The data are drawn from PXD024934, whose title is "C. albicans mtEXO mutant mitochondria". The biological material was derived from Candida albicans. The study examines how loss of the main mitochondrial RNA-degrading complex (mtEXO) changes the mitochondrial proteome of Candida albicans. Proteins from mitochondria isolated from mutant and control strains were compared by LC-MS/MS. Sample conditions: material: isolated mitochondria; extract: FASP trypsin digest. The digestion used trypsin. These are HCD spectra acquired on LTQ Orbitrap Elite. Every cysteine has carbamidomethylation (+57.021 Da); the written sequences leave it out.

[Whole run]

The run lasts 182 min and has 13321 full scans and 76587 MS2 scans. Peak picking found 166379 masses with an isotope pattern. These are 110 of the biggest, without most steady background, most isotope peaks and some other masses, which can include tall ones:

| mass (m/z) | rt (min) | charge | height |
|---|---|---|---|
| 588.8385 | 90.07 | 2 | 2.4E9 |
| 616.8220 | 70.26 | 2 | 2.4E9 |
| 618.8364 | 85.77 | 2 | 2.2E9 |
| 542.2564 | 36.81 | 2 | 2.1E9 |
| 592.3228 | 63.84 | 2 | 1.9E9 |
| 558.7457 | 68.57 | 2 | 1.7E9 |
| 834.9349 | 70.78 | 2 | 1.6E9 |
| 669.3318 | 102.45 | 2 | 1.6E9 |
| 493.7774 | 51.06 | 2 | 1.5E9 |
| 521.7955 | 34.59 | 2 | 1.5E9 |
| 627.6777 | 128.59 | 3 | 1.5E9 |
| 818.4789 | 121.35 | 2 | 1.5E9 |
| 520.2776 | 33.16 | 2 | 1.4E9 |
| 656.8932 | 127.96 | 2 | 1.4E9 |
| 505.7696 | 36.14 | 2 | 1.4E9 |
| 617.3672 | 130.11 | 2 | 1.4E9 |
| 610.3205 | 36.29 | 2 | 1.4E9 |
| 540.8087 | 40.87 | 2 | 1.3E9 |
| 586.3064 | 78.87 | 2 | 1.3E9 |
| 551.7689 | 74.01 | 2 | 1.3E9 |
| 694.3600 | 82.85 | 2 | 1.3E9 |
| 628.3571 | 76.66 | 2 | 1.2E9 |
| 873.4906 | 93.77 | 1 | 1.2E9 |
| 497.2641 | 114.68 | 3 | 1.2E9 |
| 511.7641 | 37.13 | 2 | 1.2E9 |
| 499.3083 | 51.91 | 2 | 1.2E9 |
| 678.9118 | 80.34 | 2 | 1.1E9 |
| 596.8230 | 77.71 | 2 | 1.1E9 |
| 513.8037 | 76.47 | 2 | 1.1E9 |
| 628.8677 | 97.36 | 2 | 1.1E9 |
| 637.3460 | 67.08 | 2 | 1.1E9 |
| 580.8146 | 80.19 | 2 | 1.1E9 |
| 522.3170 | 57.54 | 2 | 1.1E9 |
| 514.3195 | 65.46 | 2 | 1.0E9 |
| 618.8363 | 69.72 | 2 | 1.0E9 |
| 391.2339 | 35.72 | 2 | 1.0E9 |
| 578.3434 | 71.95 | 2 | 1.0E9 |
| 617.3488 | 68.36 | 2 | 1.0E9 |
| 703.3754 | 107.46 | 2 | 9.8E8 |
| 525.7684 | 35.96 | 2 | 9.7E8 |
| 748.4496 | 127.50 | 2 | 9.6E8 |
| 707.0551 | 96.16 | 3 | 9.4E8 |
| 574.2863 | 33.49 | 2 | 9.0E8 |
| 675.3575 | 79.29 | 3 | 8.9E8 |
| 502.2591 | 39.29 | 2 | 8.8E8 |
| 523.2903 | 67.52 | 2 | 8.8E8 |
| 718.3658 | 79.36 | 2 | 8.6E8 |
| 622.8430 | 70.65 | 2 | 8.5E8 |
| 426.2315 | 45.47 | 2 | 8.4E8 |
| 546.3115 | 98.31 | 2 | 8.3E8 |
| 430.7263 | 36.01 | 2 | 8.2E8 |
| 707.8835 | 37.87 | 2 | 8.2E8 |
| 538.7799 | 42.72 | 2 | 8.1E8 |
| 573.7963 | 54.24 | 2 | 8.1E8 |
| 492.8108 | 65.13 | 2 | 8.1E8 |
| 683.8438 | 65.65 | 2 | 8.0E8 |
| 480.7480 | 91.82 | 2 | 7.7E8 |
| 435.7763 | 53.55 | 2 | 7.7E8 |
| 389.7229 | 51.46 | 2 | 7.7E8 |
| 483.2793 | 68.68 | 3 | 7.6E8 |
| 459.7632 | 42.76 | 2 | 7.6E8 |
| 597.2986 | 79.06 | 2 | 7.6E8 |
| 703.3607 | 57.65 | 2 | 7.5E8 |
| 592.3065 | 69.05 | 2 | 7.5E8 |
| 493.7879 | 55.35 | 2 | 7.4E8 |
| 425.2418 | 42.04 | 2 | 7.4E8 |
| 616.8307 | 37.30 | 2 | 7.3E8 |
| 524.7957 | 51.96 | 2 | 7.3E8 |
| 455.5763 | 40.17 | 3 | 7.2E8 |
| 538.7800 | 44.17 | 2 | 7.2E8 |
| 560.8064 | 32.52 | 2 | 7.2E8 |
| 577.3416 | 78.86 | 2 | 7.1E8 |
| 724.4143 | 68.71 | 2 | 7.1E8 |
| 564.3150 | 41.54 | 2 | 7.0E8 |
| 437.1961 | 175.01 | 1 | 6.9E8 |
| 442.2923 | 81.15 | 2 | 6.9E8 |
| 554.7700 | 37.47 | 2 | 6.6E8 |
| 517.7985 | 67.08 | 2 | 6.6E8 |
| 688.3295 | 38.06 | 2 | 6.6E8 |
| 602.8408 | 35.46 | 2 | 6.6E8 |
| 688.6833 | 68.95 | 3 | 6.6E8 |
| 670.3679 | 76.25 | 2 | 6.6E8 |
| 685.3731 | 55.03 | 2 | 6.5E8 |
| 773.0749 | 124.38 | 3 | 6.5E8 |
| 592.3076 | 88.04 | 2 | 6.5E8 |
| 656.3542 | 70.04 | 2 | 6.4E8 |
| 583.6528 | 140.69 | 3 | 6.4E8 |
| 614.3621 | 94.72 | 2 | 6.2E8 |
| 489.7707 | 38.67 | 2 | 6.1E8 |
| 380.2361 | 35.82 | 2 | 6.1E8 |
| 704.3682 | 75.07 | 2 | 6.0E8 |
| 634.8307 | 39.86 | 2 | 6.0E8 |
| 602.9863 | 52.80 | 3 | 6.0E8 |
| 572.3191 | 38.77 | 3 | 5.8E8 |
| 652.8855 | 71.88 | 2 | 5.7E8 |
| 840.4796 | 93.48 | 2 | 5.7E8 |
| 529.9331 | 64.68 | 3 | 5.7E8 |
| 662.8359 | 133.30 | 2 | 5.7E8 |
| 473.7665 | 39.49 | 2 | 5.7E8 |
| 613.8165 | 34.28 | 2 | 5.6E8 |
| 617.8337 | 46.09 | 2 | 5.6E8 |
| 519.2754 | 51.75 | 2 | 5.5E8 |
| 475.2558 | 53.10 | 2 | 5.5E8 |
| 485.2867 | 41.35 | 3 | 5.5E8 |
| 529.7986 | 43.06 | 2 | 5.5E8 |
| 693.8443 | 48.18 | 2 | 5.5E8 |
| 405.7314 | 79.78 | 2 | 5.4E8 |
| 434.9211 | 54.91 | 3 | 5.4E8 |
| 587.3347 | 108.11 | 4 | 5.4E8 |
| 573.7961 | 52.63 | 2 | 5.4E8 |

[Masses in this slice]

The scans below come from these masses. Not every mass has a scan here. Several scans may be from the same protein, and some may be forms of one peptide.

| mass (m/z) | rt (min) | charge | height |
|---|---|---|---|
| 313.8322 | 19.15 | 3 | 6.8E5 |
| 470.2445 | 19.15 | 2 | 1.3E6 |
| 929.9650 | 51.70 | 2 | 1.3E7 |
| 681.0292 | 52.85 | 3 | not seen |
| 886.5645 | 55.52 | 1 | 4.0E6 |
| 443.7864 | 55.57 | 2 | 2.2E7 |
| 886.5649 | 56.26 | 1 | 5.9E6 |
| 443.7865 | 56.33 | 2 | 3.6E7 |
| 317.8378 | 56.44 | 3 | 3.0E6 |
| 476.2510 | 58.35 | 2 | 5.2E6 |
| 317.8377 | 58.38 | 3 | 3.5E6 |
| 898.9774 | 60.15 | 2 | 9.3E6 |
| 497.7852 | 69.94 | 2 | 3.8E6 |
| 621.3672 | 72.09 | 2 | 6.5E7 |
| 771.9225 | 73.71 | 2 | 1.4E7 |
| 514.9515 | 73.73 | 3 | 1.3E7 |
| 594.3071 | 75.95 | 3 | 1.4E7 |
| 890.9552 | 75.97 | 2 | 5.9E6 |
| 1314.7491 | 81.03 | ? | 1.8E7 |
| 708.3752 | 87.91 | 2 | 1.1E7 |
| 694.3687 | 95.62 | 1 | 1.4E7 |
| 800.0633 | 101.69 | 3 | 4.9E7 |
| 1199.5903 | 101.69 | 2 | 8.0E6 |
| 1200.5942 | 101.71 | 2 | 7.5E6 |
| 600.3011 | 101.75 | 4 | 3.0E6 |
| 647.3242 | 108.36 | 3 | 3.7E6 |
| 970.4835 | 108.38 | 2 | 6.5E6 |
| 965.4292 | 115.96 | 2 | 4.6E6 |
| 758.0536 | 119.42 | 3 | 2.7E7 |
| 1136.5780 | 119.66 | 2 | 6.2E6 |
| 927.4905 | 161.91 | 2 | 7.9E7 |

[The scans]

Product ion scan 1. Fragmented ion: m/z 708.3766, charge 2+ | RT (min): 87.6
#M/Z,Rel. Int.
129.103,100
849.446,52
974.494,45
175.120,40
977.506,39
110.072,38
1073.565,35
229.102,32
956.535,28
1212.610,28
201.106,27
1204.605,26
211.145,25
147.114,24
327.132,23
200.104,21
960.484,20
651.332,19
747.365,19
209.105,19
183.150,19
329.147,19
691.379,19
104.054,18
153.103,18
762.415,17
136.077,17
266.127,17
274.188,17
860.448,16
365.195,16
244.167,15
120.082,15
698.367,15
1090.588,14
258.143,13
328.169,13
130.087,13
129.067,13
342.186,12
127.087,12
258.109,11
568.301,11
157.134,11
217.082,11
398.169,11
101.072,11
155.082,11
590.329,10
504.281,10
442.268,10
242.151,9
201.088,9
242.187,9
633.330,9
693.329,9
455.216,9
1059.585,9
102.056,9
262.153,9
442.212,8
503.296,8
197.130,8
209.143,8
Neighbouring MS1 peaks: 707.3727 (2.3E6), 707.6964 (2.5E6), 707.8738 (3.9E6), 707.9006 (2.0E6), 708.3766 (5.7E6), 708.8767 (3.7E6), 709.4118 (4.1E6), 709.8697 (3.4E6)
Fragment annotation:
m/z 175.120: y1
m/z 274.188: y2
m/z 504.281: y4
m/z 747.365: y6
m/z 860.448: y7
m/z 974.494: y8
m/z 1073.565: y9
m/z 1204.605: y10
m/z 651.332: y11(2+)
m/z 211.145: b2
m/z 342.186: b3
m/z 183.150: a2
m/z 328.169: int. PMV
m/z 442.212: int. PMVN
m/z 102.056: imm(E)
m/z 104.054: imm(M)
Sequence: LPMVNLNETEVR isolated at M+1
Reliability: 0.99

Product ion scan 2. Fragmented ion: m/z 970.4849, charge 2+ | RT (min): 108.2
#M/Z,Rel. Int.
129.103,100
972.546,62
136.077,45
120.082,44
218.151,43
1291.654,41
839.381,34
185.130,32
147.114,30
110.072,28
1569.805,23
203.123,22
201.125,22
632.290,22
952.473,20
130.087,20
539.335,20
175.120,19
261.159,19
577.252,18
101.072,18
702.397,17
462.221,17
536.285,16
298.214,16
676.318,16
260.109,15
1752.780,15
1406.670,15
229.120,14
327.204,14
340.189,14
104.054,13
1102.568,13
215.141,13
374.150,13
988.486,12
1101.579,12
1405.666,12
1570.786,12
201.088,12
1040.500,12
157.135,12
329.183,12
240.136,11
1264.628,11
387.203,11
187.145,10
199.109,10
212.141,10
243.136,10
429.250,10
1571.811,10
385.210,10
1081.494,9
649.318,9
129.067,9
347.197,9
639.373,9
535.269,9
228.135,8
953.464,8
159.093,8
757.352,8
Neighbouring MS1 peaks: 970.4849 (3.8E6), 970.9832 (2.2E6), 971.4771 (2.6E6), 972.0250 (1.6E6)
Fragment annotation:
m/z 147.114: y1
m/z 218.151: y2
m/z 347.197: y3
m/z 462.221: y4
m/z 577.252: y5
m/z 676.318: y6
m/z 839.381: y7
m/z 952.473: y8
m/z 1081.494: y9
m/z 1291.654: y11
m/z 1405.666: y12
m/z 535.269: b4
m/z 649.318: b5
m/z 988.486: b8
m/z 1101.579: b9
m/z 1264.628: b10
m/z 129.103: y1-18
m/z 130.087: y1-17
m/z 201.125: y2-17
m/z 329.183: y3-18
m/z 632.290: b5-17
m/z 201.088: int. EA
m/z 215.141: int. LE-28
m/z 243.136: int. LE
m/z 260.109: int. MQ
m/z 340.189: int. PLE
m/z 374.150: int. MQN
m/z 101.072: imm(Q)
m/z 104.054: imm(M)
m/z 120.082: imm(F)
m/z 136.077: imm(Y)
m/z 1406.670: y12+i
Sequence: KFMQNPLEIYVDDEAK
Reliability: 0.99

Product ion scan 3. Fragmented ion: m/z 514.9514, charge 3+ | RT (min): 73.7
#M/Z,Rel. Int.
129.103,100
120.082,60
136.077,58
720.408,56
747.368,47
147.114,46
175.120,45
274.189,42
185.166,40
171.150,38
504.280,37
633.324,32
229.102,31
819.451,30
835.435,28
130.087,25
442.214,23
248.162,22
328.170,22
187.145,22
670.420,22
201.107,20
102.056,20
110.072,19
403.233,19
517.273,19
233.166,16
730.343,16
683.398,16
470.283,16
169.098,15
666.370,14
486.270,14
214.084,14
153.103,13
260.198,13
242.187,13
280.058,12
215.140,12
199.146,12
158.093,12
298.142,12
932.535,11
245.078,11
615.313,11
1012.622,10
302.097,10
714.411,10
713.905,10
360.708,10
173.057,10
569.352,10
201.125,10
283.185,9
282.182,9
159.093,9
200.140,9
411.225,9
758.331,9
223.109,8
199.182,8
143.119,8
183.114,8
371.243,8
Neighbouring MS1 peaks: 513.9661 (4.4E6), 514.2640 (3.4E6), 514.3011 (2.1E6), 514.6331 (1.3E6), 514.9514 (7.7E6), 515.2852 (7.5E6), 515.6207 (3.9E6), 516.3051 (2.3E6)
Fragment annotation:
m/z 175.120: y1
m/z 274.189: y2
m/z 403.233: y3
m/z 504.280: y4
m/z 633.324: y5
m/z 747.368: y6
m/z 242.187: b2
m/z 470.283: b4
m/z 569.352: b5
m/z 683.398: b6
m/z 158.093: y1-17
m/z 486.270: y4-18
m/z 615.313: y5-18
m/z 730.343: y6-17
m/z 666.370: b6-17
m/z 328.170: int. PMV
m/z 442.214: int. PMVN
m/z 102.056: imm(E)
Sequence: KLPMVNLNETEVR
Reliability: 0.99

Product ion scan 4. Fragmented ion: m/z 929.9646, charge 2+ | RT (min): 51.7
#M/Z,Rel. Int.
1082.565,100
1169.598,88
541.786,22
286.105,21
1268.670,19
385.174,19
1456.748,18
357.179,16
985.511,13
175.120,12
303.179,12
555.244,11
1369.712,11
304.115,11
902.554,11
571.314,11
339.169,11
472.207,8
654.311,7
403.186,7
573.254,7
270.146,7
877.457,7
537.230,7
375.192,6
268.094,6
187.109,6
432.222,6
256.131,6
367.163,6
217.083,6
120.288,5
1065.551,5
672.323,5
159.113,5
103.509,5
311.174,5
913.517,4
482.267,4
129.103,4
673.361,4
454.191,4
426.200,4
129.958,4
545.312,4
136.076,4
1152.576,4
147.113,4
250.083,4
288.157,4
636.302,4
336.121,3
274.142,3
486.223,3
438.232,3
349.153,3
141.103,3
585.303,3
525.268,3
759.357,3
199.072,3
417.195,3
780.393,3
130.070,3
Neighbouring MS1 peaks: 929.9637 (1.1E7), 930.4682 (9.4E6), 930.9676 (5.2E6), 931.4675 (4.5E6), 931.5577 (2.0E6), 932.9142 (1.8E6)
Fragment annotation:
m/z 175.120: y1
m/z 303.179: y2
m/z 432.222: y3
m/z 545.312: y4
m/z 673.361: y5
m/z 985.511: y8
m/z 1082.565: y9
m/z 541.786: y9(2+)
m/z 1169.598: y10
m/z 585.303: y10(2+)
m/z 1268.670: y11
m/z 1369.712: y12
m/z 1456.748: y13
m/z 217.083: b2
m/z 304.115: b3
m/z 403.186: b4
m/z 1152.576: y10-17
m/z 199.072: b2-18
m/z 286.105: b3-18
m/z 385.174: b4-18
m/z 472.207: b5-18
m/z 573.254: b6-18
m/z 672.323: b7-18
m/z 759.357: b8-18
m/z 375.192: a4
m/z 159.113: int. SV-28
m/z 187.109: int. SV
m/z 256.131: int. SSV-18
m/z 270.146: int. VST-18
m/z 274.142: int. SSV
m/z 288.157: int. VST
Sequence: ESSVSTVSPPSQQIEQR
Reliability: 0.75

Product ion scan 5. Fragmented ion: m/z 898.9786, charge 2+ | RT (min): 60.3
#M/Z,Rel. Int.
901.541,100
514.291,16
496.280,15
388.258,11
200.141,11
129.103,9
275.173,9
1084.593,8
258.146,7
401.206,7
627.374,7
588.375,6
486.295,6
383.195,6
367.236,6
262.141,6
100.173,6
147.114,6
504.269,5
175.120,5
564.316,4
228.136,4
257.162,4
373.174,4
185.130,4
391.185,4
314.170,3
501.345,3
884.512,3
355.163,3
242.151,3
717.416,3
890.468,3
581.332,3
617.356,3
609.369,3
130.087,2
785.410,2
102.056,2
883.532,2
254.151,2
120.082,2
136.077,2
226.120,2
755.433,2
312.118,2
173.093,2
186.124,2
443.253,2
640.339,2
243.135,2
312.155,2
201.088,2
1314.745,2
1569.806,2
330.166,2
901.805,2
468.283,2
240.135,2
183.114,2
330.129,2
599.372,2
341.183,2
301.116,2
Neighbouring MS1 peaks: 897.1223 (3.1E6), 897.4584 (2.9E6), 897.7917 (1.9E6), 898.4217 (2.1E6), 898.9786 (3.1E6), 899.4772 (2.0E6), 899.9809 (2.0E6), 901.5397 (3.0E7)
Fragment annotation:
m/z 147.114: y1
m/z 262.141: y2
m/z 391.185: y3
m/z 504.269: y4
m/z 617.356: y5
m/z 1084.593: y9
m/z 1569.806: y14
m/z 785.410: y14(2+)
m/z 228.136: b2
m/z 129.103: y1-18
m/z 130.087: y1-17
m/z 373.174: y3-18
m/z 200.141: a2
m/z 257.162: a3
m/z 890.468: precursor-17(2+)
m/z 102.056: imm(E)
Sequence: NIGENGKPEQIIIEDK
Reliability: 0.90

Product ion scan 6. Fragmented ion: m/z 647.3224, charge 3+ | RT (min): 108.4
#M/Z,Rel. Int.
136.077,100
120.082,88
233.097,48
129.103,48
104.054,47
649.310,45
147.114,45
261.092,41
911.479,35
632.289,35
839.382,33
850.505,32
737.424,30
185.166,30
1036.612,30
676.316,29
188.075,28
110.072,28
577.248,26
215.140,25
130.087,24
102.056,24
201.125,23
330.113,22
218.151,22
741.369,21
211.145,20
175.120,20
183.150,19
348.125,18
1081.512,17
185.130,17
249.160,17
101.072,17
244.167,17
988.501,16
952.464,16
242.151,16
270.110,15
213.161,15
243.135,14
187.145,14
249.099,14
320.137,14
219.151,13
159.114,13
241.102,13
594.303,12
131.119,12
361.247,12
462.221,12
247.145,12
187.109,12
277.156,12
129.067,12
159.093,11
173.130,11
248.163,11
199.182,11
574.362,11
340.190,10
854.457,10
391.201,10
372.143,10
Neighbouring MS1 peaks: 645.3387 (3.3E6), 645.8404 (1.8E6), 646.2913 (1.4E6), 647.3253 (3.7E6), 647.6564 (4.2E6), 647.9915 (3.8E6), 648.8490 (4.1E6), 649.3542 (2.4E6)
The same neutral mass as scan 2, at another charge and at about the same time. Shared peaks include that scan's y1, y2, y4, y5, y6, y7, y8 and y9.
Fragment annotation:
m/z 147.114: y1
m/z 218.151: y2
m/z 462.221: y4
m/z 577.248: y5
m/z 676.316: y6
m/z 839.382: y7
m/z 952.464: y8
m/z 1081.512: y9
m/z 649.310: b5
m/z 988.501: b8
m/z 129.103: y1-18
m/z 130.087: y1-17
m/z 201.125: y2-17
m/z 632.289: b5-17
m/z 340.190: int. PLE
m/z 101.072: imm(Q)
m/z 102.056: imm(E)
m/z 104.054: imm(M)
m/z 120.082: imm(F)
m/z 136.077: imm(Y)
Sequence: KFMQNPLEIYVDDEAK
Reliability: 0.99

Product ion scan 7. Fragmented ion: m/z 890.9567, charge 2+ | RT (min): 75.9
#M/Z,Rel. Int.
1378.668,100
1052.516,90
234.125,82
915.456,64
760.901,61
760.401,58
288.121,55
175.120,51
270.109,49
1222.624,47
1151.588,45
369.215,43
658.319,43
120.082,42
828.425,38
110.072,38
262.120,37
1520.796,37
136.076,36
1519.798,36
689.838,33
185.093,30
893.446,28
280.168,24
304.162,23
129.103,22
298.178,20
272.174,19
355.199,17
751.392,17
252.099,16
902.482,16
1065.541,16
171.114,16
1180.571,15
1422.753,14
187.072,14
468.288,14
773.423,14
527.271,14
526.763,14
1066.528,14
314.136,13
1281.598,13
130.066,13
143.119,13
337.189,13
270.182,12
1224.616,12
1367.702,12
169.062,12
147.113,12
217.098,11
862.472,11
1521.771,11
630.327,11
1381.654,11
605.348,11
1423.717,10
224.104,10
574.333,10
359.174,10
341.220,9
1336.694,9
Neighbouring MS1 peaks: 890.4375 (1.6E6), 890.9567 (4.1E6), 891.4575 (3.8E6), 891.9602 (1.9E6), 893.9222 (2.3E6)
Fragment annotation:
m/z 175.120: y1
m/z 304.162: y2
m/z 658.319: y5
m/z 828.425: y7
m/z 915.456: y8
m/z 1052.516: y9
m/z 526.763: y9(2+)
m/z 1151.588: y10
m/z 1222.624: y11
m/z 1422.753: y13
m/z 1519.798: y14
m/z 760.401: y14(2+)
m/z 262.120: b2
m/z 359.174: b3
m/z 630.327: b6
m/z 751.392: y14-18(2+)
m/z 234.125: a2
m/z 143.119: int. AV-28
m/z 171.114: int. AV
m/z 185.093: int. PS
m/z 280.168: int. PSI-18
m/z 298.178: int. PSI
m/z 355.199: int. SGLP
m/z 369.215: int. PSIA
m/z 110.072: imm(H)
m/z 120.082: imm(F)
m/z 760.901: y14(2+)+i
m/z 1520.796: y14+i
Sequence: NFPSIAVHSGLPQEER
Reliability: 0.99

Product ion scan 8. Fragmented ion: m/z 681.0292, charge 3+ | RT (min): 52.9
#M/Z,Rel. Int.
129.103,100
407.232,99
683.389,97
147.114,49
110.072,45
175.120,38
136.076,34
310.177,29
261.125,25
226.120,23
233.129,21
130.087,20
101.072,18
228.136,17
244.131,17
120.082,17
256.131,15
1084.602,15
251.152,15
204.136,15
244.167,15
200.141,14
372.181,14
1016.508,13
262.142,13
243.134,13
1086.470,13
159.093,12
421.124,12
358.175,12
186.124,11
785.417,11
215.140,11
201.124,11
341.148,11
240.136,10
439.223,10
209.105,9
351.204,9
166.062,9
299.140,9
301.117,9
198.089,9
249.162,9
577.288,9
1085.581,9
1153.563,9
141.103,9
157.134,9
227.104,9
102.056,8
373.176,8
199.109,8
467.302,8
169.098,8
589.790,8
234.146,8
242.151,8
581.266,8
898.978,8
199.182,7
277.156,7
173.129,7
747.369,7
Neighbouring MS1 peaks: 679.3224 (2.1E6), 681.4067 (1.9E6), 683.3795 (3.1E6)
Fragment annotation:
m/z 147.114: y1
m/z 262.142: y2
m/z 1084.602: y9
m/z 785.417: y14(2+)
m/z 898.978: y16(2+)
m/z 244.131: b2
m/z 358.175: b3
m/z 129.103: y1-18
m/z 130.087: y1-17
m/z 373.176: y3-18
m/z 226.120: b2-18
m/z 227.104: b2-17
m/z 341.148: b3-17
m/z 256.131: b5-17(2+)
m/z 101.072: imm(Q)
m/z 102.056: imm(E)
Sequence: DKNIGENGKPEQIIIEDK isolated at M+1
Reliability: 0.90

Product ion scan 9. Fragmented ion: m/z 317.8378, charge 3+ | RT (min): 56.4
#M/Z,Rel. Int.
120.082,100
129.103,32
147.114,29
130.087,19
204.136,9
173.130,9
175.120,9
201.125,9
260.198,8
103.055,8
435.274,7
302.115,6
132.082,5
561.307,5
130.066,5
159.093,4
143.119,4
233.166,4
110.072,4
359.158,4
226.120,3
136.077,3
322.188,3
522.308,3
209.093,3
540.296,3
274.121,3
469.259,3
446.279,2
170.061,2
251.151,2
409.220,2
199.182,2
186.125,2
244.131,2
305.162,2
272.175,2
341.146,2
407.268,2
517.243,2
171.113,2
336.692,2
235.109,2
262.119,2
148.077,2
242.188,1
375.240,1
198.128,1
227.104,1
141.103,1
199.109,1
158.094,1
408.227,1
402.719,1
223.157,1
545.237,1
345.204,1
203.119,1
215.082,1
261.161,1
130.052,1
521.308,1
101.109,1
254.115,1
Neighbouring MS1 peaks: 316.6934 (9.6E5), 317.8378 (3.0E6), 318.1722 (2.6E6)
Fragment annotation:
m/z 147.114: y1
m/z 260.198: y2
m/z 446.279: y3
m/z 561.307: y4
m/z 345.204: y5(2+)
m/z 402.719: y6(2+)
m/z 129.103: y1-18
m/z 130.087: y1-17
m/z 242.188: y2-18
m/z 336.692: y5-17(2+)
m/z 235.109: a2
m/z 244.131: int. DK
m/z 274.121: int. DW-28
m/z 302.115: int. DW
m/z 359.158: int. DKD
m/z 545.237: int. DKDW
m/z 101.109: imm(K)
m/z 120.082: imm(F)
m/z 159.093: imm(W)
Sequence: FDKDWLK
Reliability: 0.99

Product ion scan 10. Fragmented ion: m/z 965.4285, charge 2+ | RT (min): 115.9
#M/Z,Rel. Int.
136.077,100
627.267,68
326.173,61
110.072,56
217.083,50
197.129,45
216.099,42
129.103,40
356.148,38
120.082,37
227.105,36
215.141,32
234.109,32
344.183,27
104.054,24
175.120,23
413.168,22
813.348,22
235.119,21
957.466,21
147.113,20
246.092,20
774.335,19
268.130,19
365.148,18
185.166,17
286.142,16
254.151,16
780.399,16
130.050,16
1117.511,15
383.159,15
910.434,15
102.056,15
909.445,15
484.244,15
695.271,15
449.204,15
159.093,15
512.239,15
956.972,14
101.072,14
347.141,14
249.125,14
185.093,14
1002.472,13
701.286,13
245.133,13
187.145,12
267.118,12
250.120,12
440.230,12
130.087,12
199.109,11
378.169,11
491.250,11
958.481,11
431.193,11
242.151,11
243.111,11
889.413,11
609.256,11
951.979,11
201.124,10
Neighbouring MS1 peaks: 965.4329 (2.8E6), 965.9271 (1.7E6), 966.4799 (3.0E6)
Fragment annotation:
m/z 234.109: y2
m/z 365.148: y3
m/z 813.348: y7
m/z 215.141: b2
m/z 344.183: b3
m/z 491.250: b4
m/z 1002.472: b9
m/z 1117.511: b10
m/z 102.056: y1-18
m/z 216.099: y2-18
m/z 217.083: y2-17
m/z 347.141: y3-18
m/z 197.129: b2-18
m/z 326.173: b3-18
m/z 187.145: a2
m/z 185.093: int. PS
m/z 199.109: int. PE-28
m/z 227.105: int. PE
m/z 246.092: int. MN
m/z 268.130: int. EGV-18
m/z 286.142: int. EGV
m/z 356.148: int. PEE
m/z 378.169: int. TEF
m/z 413.168: int. PEEG
m/z 449.204: int. PSTY
m/z 512.239: int. PEEGV
m/z 627.267: int. PEEGVD
m/z 104.054: imm(M)
m/z 120.082: imm(F)
m/z 136.077: imm(Y)
Sequence: ITEFPEEGVDPSTYMNT
Reliability: 0.90

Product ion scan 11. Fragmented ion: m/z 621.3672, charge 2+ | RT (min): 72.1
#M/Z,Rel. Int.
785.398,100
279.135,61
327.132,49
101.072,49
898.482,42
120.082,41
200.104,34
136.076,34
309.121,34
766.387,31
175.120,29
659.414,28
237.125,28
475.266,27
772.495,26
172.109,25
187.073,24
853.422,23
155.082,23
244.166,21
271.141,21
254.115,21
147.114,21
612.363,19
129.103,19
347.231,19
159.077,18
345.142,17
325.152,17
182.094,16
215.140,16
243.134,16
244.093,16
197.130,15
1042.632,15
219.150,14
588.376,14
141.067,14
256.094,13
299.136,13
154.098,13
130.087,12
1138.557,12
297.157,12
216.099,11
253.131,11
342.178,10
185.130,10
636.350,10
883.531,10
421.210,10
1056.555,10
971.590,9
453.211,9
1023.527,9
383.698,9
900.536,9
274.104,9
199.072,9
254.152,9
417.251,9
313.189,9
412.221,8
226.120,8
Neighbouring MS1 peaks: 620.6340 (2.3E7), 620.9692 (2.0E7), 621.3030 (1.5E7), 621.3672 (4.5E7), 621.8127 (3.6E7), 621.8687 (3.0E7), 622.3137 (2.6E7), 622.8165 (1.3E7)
Fragment annotation:
m/z 147.114: y1
m/z 347.231: y3
m/z 588.376: y5
m/z 659.414: y6
m/z 772.495: y7
m/z 971.590: y9
m/z 1042.632: y10
m/z 200.104: b2
m/z 271.141: b3
m/z 342.178: b4
m/z 129.103: y1-18
m/z 130.087: y1-17
m/z 883.531: y8-17
m/z 182.094: b2-18
m/z 253.131: b3-18
m/z 254.115: b3-17
m/z 325.152: b4-17
m/z 453.211: b5-17
m/z 636.350: b7-18
m/z 101.072: a1
m/z 172.109: a2
m/z 612.363: precursor-18(2+)
m/z 313.189: int. AQL
Sequence: QAAAQLAIQSLK
Reliability: 0.99
Apparently also in the isolation window: ADGTLYFSNVR/2 at m/z 621.81, with y1 175.120, b2 187.073, b3 244.093, b4 345.142, y4 475.266, y6 785.398, y7 898.482, y9 1056.555

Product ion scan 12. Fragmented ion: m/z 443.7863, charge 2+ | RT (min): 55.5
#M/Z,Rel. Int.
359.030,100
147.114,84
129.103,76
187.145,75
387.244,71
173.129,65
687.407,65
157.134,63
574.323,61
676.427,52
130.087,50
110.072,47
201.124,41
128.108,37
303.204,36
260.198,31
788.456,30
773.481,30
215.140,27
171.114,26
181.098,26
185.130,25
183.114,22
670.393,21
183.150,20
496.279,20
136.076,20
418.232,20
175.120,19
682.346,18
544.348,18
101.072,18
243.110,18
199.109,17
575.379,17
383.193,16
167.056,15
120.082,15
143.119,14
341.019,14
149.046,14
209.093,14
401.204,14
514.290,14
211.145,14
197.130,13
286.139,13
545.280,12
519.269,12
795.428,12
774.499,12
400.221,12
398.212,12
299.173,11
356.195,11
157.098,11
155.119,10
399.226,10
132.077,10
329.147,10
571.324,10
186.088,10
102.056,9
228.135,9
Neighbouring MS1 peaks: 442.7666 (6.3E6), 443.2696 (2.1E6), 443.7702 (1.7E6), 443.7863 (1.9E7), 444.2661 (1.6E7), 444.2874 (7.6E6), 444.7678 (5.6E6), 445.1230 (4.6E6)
Fragment annotation:
m/z 147.114: y1
m/z 260.198: y2
m/z 575.379: y5
m/z 676.427: y6
m/z 773.481: y7
m/z 387.244: y7(2+)
m/z 211.145: b2
m/z 514.290: b5
m/z 129.103: y1-18
m/z 130.087: y1-17
m/z 496.279: b5-18
m/z 183.150: a2
m/z 401.204: int. PTTT
Sequence: LPTTTIIK
Reliability: 0.99
Apparently also in the isolation window: VTLGVDGVK/2 at m/z 444.27, with b2 201.124, y3 303.204, y4 418.232, y6 574.323, y7 687.407, y8 788.456

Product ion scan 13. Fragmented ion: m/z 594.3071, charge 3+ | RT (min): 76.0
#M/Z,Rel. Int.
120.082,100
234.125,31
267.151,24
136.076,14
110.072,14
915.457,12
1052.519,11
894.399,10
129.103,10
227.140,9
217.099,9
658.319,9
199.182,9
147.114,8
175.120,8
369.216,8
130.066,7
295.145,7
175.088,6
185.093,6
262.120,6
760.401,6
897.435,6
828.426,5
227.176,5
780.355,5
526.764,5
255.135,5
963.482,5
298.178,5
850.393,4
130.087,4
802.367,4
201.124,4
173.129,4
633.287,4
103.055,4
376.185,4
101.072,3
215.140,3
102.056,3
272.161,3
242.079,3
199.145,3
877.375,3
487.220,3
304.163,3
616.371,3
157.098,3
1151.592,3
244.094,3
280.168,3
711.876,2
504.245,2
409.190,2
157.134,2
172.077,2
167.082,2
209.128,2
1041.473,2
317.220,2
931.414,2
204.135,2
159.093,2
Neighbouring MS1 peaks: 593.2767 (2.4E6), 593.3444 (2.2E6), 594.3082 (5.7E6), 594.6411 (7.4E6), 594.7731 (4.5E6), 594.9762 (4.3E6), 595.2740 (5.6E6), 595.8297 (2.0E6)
Same neutral mass as scan 7, at another charge and at about the same time. The peaks in common include that scan's y2, y5, y7, y8, y9, y9(2+), y10 and y14(2+).
Fragment annotation:
m/z 175.120: y1
m/z 304.163: y2
m/z 658.319: y5
m/z 828.426: y7
m/z 915.457: y8
m/z 1052.519: y9
m/z 526.764: y9(2+)
m/z 1151.592: y10
m/z 711.876: y13(2+)
m/z 760.401: y14(2+)
m/z 262.120: b2
m/z 234.125: a2
m/z 157.098: int. PS-28
m/z 167.082: int. PS-18
m/z 173.129: int. SI-28
m/z 185.093: int. PS
m/z 201.124: int. SI
m/z 272.161: int. SIA
m/z 280.168: int. PSI-18
m/z 298.178: int. PSI
m/z 369.216: int. PSIA
m/z 101.072: imm(Q)
m/z 102.056: imm(E)
m/z 110.072: imm(H)
m/z 120.082: imm(F)
Sequence: NFPSIAVHSGLPQEER
Reliability: 0.99

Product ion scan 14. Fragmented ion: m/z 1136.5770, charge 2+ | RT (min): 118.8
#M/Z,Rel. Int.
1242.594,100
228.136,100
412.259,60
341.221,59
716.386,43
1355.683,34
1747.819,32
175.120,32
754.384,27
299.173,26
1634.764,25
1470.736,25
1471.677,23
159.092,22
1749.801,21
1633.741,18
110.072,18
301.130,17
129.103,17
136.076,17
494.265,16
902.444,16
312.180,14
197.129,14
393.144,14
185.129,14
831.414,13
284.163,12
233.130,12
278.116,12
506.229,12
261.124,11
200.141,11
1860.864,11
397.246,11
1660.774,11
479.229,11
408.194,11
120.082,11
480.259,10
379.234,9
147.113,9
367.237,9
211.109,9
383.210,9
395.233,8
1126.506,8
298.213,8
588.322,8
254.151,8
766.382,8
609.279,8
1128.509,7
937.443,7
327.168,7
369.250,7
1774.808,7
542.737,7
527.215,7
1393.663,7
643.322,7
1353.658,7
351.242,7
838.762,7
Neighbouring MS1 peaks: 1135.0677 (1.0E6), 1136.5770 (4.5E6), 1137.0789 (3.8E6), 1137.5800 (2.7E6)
Fragment annotation:
m/z 175.120: y1
m/z 312.180: y2
m/z 588.322: y4
m/z 716.386: y5
m/z 831.414: y6
m/z 902.444: y7
m/z 1242.594: y10
m/z 1355.683: y11
m/z 1633.741: y13
m/z 1747.819: y14
m/z 1860.864: y15
m/z 228.136: b2
m/z 341.221: b3
m/z 412.259: b4
m/z 1128.509: y9-17
m/z 211.109: b2-17
m/z 395.233: b4-17
m/z 1353.658: b12-17
m/z 200.141: a2
m/z 185.129: int. LA
m/z 278.116: int. NY
m/z 298.213: int. LAI
m/z 299.173: int. NLA
m/z 393.144: int. NYD
m/z 506.229: int. INYD
m/z 527.215: int. PNEAD
m/z 110.072: imm(H)
m/z 136.076: imm(Y)
Sequence: INLAINYDLPNEADQYLHR
Reliability: 0.99

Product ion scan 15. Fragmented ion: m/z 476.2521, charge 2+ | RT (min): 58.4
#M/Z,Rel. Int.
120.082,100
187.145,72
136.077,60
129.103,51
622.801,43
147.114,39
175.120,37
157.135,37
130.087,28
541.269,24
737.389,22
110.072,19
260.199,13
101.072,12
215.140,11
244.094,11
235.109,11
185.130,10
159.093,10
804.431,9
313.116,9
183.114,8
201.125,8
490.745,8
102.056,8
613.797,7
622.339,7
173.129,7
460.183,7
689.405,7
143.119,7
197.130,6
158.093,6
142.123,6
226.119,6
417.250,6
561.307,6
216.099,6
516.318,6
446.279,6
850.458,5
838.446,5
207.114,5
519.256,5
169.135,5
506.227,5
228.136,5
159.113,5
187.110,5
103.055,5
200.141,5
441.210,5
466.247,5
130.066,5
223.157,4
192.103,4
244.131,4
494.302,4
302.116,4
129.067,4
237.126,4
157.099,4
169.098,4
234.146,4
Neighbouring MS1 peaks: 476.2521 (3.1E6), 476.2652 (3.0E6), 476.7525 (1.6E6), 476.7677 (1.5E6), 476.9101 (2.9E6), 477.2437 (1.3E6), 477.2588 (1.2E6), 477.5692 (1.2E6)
Same neutral mass as scan 9, at another charge, but 2 min later. Shared peaks include that scan's y1, y2, y3 and y4.
Fragment annotation:
m/z 147.114: y1
m/z 260.199: y2
m/z 446.279: y3
m/z 561.307: y4
m/z 689.405: y5
m/z 804.431: y6
m/z 506.227: b4
m/z 129.103: y1-18
m/z 130.087: y1-17
m/z 235.109: a2
m/z 120.082: imm(F)
m/z 159.093: imm(W)
Sequence: FDKDWLK
Reliability: 0.99

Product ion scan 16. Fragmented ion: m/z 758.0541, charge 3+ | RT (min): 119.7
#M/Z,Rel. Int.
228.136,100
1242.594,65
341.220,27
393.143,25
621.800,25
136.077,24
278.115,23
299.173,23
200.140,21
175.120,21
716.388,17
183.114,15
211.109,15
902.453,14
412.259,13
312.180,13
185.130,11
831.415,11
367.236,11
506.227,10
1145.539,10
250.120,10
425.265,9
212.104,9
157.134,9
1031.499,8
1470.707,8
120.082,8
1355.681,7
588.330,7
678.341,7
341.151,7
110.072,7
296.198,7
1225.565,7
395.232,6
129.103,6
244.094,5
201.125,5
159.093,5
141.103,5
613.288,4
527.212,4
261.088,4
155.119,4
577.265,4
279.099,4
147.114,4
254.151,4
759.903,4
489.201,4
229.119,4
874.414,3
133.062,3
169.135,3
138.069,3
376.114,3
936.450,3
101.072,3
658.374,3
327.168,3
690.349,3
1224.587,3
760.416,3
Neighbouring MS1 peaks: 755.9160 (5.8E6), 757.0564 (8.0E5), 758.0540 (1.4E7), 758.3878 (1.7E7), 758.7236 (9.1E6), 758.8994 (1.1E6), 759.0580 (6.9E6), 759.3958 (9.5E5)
Same neutral mass as scan 14, in a different charge state. The peaks in common include scan 14's y1, y2, y4, y5, y6, y7, y10 and y11.
Fragment annotation:
m/z 175.120: y1
m/z 312.180: y2
m/z 425.265: y3
m/z 588.330: y4
m/z 716.388: y5
m/z 831.415: y6
m/z 902.453: y7
m/z 1031.499: y8
m/z 1145.539: y9
m/z 1242.594: y10
m/z 621.800: y10(2+)
m/z 1355.681: y11
m/z 678.341: y11(2+)
m/z 1470.707: y12
m/z 874.414: y14(2+)
m/z 228.136: b2
m/z 341.220: b3
m/z 412.259: b4
m/z 1224.587: y10-18
m/z 1225.565: y10-17
m/z 613.288: y10-17(2+)
m/z 211.109: b2-17
m/z 395.232: b4-17
m/z 200.140: a2
m/z 157.134: int. LA-28
m/z 185.130: int. LA
m/z 201.125: int. DL-28
m/z 212.104: int. PN
m/z 229.119: int. DL
m/z 244.094: int. NE
m/z 250.120: int. NY-28
m/z 278.115: int. NY
m/z 279.099: int. YD
m/z 299.173: int. NLA
m/z 393.143: int. NYD
m/z 506.227: int. INYD
m/z 527.212: int. PNEAD
m/z 101.072: imm(Q)
m/z 110.072: imm(H)
m/z 136.077: imm(Y)
Sequence: INLAINYDLPNEADQYLHR
Reliability: 0.99

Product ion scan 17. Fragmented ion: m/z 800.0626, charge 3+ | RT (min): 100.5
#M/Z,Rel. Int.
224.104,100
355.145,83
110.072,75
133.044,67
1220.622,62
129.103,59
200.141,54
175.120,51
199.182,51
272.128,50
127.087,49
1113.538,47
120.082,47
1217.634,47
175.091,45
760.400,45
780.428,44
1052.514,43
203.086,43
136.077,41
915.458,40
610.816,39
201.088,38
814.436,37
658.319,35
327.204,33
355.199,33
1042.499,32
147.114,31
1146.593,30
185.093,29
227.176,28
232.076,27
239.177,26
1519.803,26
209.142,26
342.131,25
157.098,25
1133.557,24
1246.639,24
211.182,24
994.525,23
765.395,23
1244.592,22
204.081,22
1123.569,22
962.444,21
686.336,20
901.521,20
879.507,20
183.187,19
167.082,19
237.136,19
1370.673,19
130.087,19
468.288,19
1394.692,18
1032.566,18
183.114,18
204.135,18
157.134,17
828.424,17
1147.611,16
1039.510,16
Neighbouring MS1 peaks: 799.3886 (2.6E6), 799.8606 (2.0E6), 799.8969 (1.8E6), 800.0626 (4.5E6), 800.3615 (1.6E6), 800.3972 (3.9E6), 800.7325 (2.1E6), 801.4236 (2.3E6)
Relative to scan 13, this peptide measures about 617.27 Da heavier. The peaks in common include scan 13's y1, y5, y7, y8, y9 and y14(2+).
Fragment annotation:
m/z 175.120: y1
m/z 658.319: y5
m/z 828.424: y7
m/z 915.458: y8
m/z 1052.514: y9
m/z 1519.803: y14
m/z 760.400: y14(2+)
m/z 227.176: b2
m/z 272.128: y4-18(2+)
m/z 1039.510: b19-17(2+)
m/z 199.182: a2
m/z 355.199: int. SGLP
m/z 110.072: imm(H)
m/z 120.082: imm(F)
m/z 133.044: imm(C(cam))
Sequence: LLCACNFPSIAVHSGLPQEER
Reliability: 0.90
Apparently also in the isolation window: AMSSPEDVSYEILR/2 at m/z 798.88, with b2 203.086, y6 780.428, y8 994.525, y9 1123.569, y10 1220.622, y12 1394.692

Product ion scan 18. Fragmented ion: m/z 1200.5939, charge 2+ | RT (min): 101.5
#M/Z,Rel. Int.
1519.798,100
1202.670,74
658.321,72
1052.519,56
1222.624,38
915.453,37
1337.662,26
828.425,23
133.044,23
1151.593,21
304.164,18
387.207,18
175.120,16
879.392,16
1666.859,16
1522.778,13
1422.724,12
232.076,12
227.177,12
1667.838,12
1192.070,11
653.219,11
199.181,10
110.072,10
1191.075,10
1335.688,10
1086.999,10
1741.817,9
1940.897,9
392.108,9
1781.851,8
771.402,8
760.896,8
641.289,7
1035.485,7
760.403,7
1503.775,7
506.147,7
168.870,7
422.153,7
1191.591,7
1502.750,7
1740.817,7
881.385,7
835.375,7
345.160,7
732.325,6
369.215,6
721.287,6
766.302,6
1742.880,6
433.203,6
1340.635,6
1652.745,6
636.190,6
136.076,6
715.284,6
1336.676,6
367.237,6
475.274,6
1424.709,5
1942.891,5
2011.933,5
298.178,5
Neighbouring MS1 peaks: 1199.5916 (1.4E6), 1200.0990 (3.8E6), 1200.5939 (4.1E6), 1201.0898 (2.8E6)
Fragment annotation:
m/z 175.120: y1
m/z 304.164: y2
m/z 433.203: y3
m/z 658.321: y5
m/z 771.402: y6
m/z 828.425: y7
m/z 915.453: y8
m/z 1052.519: y9
m/z 1151.593: y10
m/z 1222.624: y11
m/z 1335.688: y12
m/z 1422.724: y13
m/z 1519.798: y14
m/z 760.403: y14(2+)
m/z 1666.859: y15
m/z 227.177: b2
m/z 387.207: b3
m/z 732.325: b6
m/z 879.392: b7
m/z 641.289: y5-17
m/z 1035.485: y9-17
m/z 1502.750: y14-17
m/z 715.284: b6-17
m/z 199.181: a2
m/z 1191.075: precursor-17(2+)
m/z 232.076: int. CA
m/z 298.178: int. PSI
m/z 345.160: int. LCA
m/z 369.215: int. PSIA
m/z 392.108: int. CAC
m/z 422.153: int. CNF
m/z 110.072: imm(H)
m/z 133.044: imm(C(cam))
Sequence: LLCACNFPSIAVHSGLPQEER isolated at M+2
Reliability: 0.99

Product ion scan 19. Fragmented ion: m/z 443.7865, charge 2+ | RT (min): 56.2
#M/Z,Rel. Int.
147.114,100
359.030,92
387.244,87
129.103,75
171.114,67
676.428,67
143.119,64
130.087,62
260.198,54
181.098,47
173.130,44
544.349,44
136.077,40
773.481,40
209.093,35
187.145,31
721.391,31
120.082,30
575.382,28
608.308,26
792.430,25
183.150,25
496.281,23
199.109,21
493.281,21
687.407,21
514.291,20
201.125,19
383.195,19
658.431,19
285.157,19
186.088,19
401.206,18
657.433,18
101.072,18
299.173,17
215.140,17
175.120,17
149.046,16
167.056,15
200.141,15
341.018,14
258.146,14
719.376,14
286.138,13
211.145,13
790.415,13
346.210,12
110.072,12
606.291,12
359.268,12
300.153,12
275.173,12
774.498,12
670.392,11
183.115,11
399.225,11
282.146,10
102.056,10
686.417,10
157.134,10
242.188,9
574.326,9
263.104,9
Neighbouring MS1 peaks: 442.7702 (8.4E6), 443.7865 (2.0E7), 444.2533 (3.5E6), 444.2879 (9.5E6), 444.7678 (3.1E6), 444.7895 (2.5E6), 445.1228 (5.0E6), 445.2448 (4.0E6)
Same precursor as scan 12. Recurring here: that scan's b2, b5, y1, y2, y5, y6, y7 and y7(2+).
Fragment annotation:
m/z 147.114: y1
m/z 260.198: y2
m/z 575.382: y5
m/z 676.428: y6
m/z 773.481: y7
m/z 387.244: y7(2+)
m/z 211.145: b2
m/z 514.291: b5
m/z 129.103: y1-18
m/z 130.087: y1-17
m/z 242.188: y2-18
m/z 496.281: b5-18
m/z 183.150: a2
m/z 401.206: int. PTTT
Sequence: LPTTTIIK
Reliability: 0.99

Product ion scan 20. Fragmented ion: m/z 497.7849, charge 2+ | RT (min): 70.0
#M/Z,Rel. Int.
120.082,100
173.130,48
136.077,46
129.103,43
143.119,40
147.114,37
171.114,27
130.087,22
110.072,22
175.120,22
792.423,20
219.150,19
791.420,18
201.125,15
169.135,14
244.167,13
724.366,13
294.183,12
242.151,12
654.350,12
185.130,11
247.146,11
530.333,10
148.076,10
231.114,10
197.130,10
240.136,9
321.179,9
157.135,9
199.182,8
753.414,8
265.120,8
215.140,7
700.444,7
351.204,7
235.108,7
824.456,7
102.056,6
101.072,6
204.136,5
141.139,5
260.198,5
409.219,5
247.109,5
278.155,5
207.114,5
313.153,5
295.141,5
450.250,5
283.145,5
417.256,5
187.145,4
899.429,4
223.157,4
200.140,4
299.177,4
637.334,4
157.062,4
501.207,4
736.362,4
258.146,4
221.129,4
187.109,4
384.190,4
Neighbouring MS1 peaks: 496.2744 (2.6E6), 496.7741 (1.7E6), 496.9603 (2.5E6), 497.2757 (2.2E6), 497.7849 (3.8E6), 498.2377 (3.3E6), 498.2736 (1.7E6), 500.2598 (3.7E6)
Fragment annotation:
m/z 147.114: y1
m/z 321.179: y3
m/z 654.350: y6
m/z 753.414: y7
m/z 824.456: y8
m/z 171.114: b2
m/z 242.151: b3
m/z 129.103: y1-18
m/z 130.087: y1-17
m/z 143.119: a2
m/z 240.136: int. AVS-18
m/z 258.146: int. AVS
m/z 120.082: imm(F)
Sequence: GLAVSFVSSK
Reliability: 0.99

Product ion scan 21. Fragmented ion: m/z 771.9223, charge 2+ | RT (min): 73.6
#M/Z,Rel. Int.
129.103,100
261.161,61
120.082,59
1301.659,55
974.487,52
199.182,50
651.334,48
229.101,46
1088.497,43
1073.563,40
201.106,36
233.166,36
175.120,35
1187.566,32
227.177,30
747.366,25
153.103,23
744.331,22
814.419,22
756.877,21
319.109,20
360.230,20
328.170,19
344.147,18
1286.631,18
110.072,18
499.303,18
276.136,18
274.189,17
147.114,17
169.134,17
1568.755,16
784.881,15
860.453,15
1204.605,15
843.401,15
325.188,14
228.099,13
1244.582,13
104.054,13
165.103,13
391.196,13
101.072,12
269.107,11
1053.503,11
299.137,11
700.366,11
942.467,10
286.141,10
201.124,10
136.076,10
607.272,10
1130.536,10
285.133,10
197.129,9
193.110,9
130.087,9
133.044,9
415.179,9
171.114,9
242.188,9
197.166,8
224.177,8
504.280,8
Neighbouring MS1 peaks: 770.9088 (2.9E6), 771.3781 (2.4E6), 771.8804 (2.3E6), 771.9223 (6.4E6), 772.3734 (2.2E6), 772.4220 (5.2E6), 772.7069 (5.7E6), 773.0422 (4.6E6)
The same neutral mass as scan 3, at another charge and at about the same time. Recurring here: that scan's b2, y1, y2, y4 and y6.
Fragment annotation:
m/z 175.120: y1
m/z 274.189: y2
m/z 504.280: y4
m/z 747.366: y6
m/z 860.453: y7
m/z 974.487: y8
m/z 1073.563: y9
m/z 1204.605: y10
m/z 1301.659: y11
m/z 651.334: y11(2+)
m/z 242.188: b2
m/z 224.177: b2-18
m/z 328.170: int. PMV
m/z 104.054: imm(M)
Sequence: KLPMVNLNETEVR
Reliability: 0.99
Apparently also in the isolation window: LIASCAMPVQNGMVVHTDSER/3 at m/z 772.37, with b2 227.177, y3 391.196, y5 607.272, y6 744.331, y7 843.401, y8 942.467, y10 1130.536, y11 1244.582, y14 1568.755

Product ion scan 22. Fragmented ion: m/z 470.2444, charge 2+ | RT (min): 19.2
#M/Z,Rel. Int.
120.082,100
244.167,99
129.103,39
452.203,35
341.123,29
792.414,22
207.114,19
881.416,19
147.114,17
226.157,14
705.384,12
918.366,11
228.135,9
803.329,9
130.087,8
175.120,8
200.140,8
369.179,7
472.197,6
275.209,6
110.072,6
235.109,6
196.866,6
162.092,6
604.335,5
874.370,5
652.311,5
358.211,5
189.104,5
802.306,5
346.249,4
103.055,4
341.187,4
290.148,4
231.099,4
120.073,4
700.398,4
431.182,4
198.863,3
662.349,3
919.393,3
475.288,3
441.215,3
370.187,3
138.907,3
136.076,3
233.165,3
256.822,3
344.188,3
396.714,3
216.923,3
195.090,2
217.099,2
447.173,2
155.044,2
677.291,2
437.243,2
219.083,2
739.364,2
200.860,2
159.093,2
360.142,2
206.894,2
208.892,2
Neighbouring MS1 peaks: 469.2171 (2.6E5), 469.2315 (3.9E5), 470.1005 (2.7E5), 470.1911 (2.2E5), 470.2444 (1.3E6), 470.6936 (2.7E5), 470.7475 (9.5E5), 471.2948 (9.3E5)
Fragment annotation:
m/z 147.114: y1
m/z 275.209: y2
m/z 346.249: y3
m/z 475.288: y4
m/z 604.335: y5
m/z 705.384: y6
m/z 792.414: y7
m/z 396.714: y7(2+)
m/z 235.109: b2
m/z 129.103: y1-18
m/z 130.087: y1-17
m/z 344.188: y6-18(2+)
m/z 217.099: b2-18
m/z 207.114: a2
m/z 360.142: int. TEE
m/z 431.182: int. TEEA
m/z 447.173: int. STEE
m/z 120.082: imm(F)
Sequence: FSTEEAKK
Reliability: 0.99

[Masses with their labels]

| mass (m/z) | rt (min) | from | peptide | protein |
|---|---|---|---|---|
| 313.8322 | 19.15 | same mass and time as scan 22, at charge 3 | FSTEEAKK | Genetic interactor of prohibitin 7, mitochondrial (A0A1D8PRH4) |
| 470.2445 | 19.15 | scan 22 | FSTEEAKK | Genetic interactor of prohibitin 7, mitochondrial (A0A1D8PRH4) |
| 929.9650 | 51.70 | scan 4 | ESSVSTVSPPSQQIEQR (uncertain) | - |
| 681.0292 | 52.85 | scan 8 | DKNIGENGKPEQIIIEDK isolated at M+1 | Genetic interactor of prohibitin 7, mitochondrial (A0A1D8PRH4) |
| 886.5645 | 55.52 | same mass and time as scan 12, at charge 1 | LPTTTIIK | Genetic interactor of prohibitin 7, mitochondrial (A0A1D8PRH4) |
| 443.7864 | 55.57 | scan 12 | LPTTTIIK | Genetic interactor of prohibitin 7, mitochondrial (A0A1D8PRH4) |
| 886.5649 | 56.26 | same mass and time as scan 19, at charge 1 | LPTTTIIK | Genetic interactor of prohibitin 7, mitochondrial (A0A1D8PRH4) |
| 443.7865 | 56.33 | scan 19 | LPTTTIIK | Genetic interactor of prohibitin 7, mitochondrial (A0A1D8PRH4) |
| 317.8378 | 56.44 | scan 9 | FDKDWLK | Genetic interactor of prohibitin 7, mitochondrial (A0A1D8PRH4) |
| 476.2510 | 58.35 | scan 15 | FDKDWLK | Genetic interactor of prohibitin 7, mitochondrial (A0A1D8PRH4) |
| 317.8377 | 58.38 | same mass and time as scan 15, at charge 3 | FDKDWLK | Genetic interactor of prohibitin 7, mitochondrial (A0A1D8PRH4) |
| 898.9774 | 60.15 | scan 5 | NIGENGKPEQIIIEDK | Genetic interactor of prohibitin 7, mitochondrial (A0A1D8PRH4) |
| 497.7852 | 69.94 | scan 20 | GLAVSFVSSK | SUB2 |
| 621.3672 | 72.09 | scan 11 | QAAAQLAIQSLK | Genetic interactor of prohibitin 7, mitochondrial (A0A1D8PRH4) |
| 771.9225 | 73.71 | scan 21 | KLPMVNLNETEVR | Genetic interactor of prohibitin 7, mitochondrial (A0A1D8PRH4) |
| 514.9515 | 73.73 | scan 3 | KLPMVNLNETEVR | Genetic interactor of prohibitin 7, mitochondrial (A0A1D8PRH4) |
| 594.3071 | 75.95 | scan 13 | NFPSIAVHSGLPQEER | SUB2 |
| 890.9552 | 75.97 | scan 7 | NFPSIAVHSGLPQEER | SUB2 |
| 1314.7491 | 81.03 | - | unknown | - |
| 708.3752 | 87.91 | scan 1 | LPMVNLNETEVR isolated at M+1 | Genetic interactor of prohibitin 7, mitochondrial (A0A1D8PRH4) |
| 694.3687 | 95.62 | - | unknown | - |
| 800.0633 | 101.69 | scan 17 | LLCACNFPSIAVHSGLPQEER | SUB2 |
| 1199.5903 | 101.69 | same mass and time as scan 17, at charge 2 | LLCACNFPSIAVHSGLPQEER | SUB2 |
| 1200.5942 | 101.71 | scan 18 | LLCACNFPSIAVHSGLPQEER isolated at M+2 | SUB2 |
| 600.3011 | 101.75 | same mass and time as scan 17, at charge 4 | LLCACNFPSIAVHSGLPQEER | SUB2 |
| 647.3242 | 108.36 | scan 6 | KFMQNPLEIYVDDEAK | SUB2 |
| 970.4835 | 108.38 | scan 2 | KFMQNPLEIYVDDEAK | SUB2 |
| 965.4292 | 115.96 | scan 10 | ITEFPEEGVDPSTYMNT | SUB2 |
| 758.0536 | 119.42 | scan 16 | INLAINYDLPNEADQYLHR | SUB2 |
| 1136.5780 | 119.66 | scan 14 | INLAINYDLPNEADQYLHR | SUB2 |
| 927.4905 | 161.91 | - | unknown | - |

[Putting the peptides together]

- Scans 1, 3, 5, 8, 9, 11, 12, 15, 19, 21 and 22: 8 peptides of Genetic interactor of prohibitin 7, mitochondrial (CAALFM_C703880CA, A0A1D8PRH4). These scans cover residues 61-80, 127-133, 173-180, 196-208 and 239-256 of its 308 residues.
- Scans 2, 6, 7, 10, 13, 14, 16, 17, 18 and 20: 6 peptides of ATP-dependent RNA helicase SUB2 (SUB2, A0A1D8PKZ3). These scans cover residues 247-262, 312-332, 362-380, 391-400 and 417-433 of its 433 residues.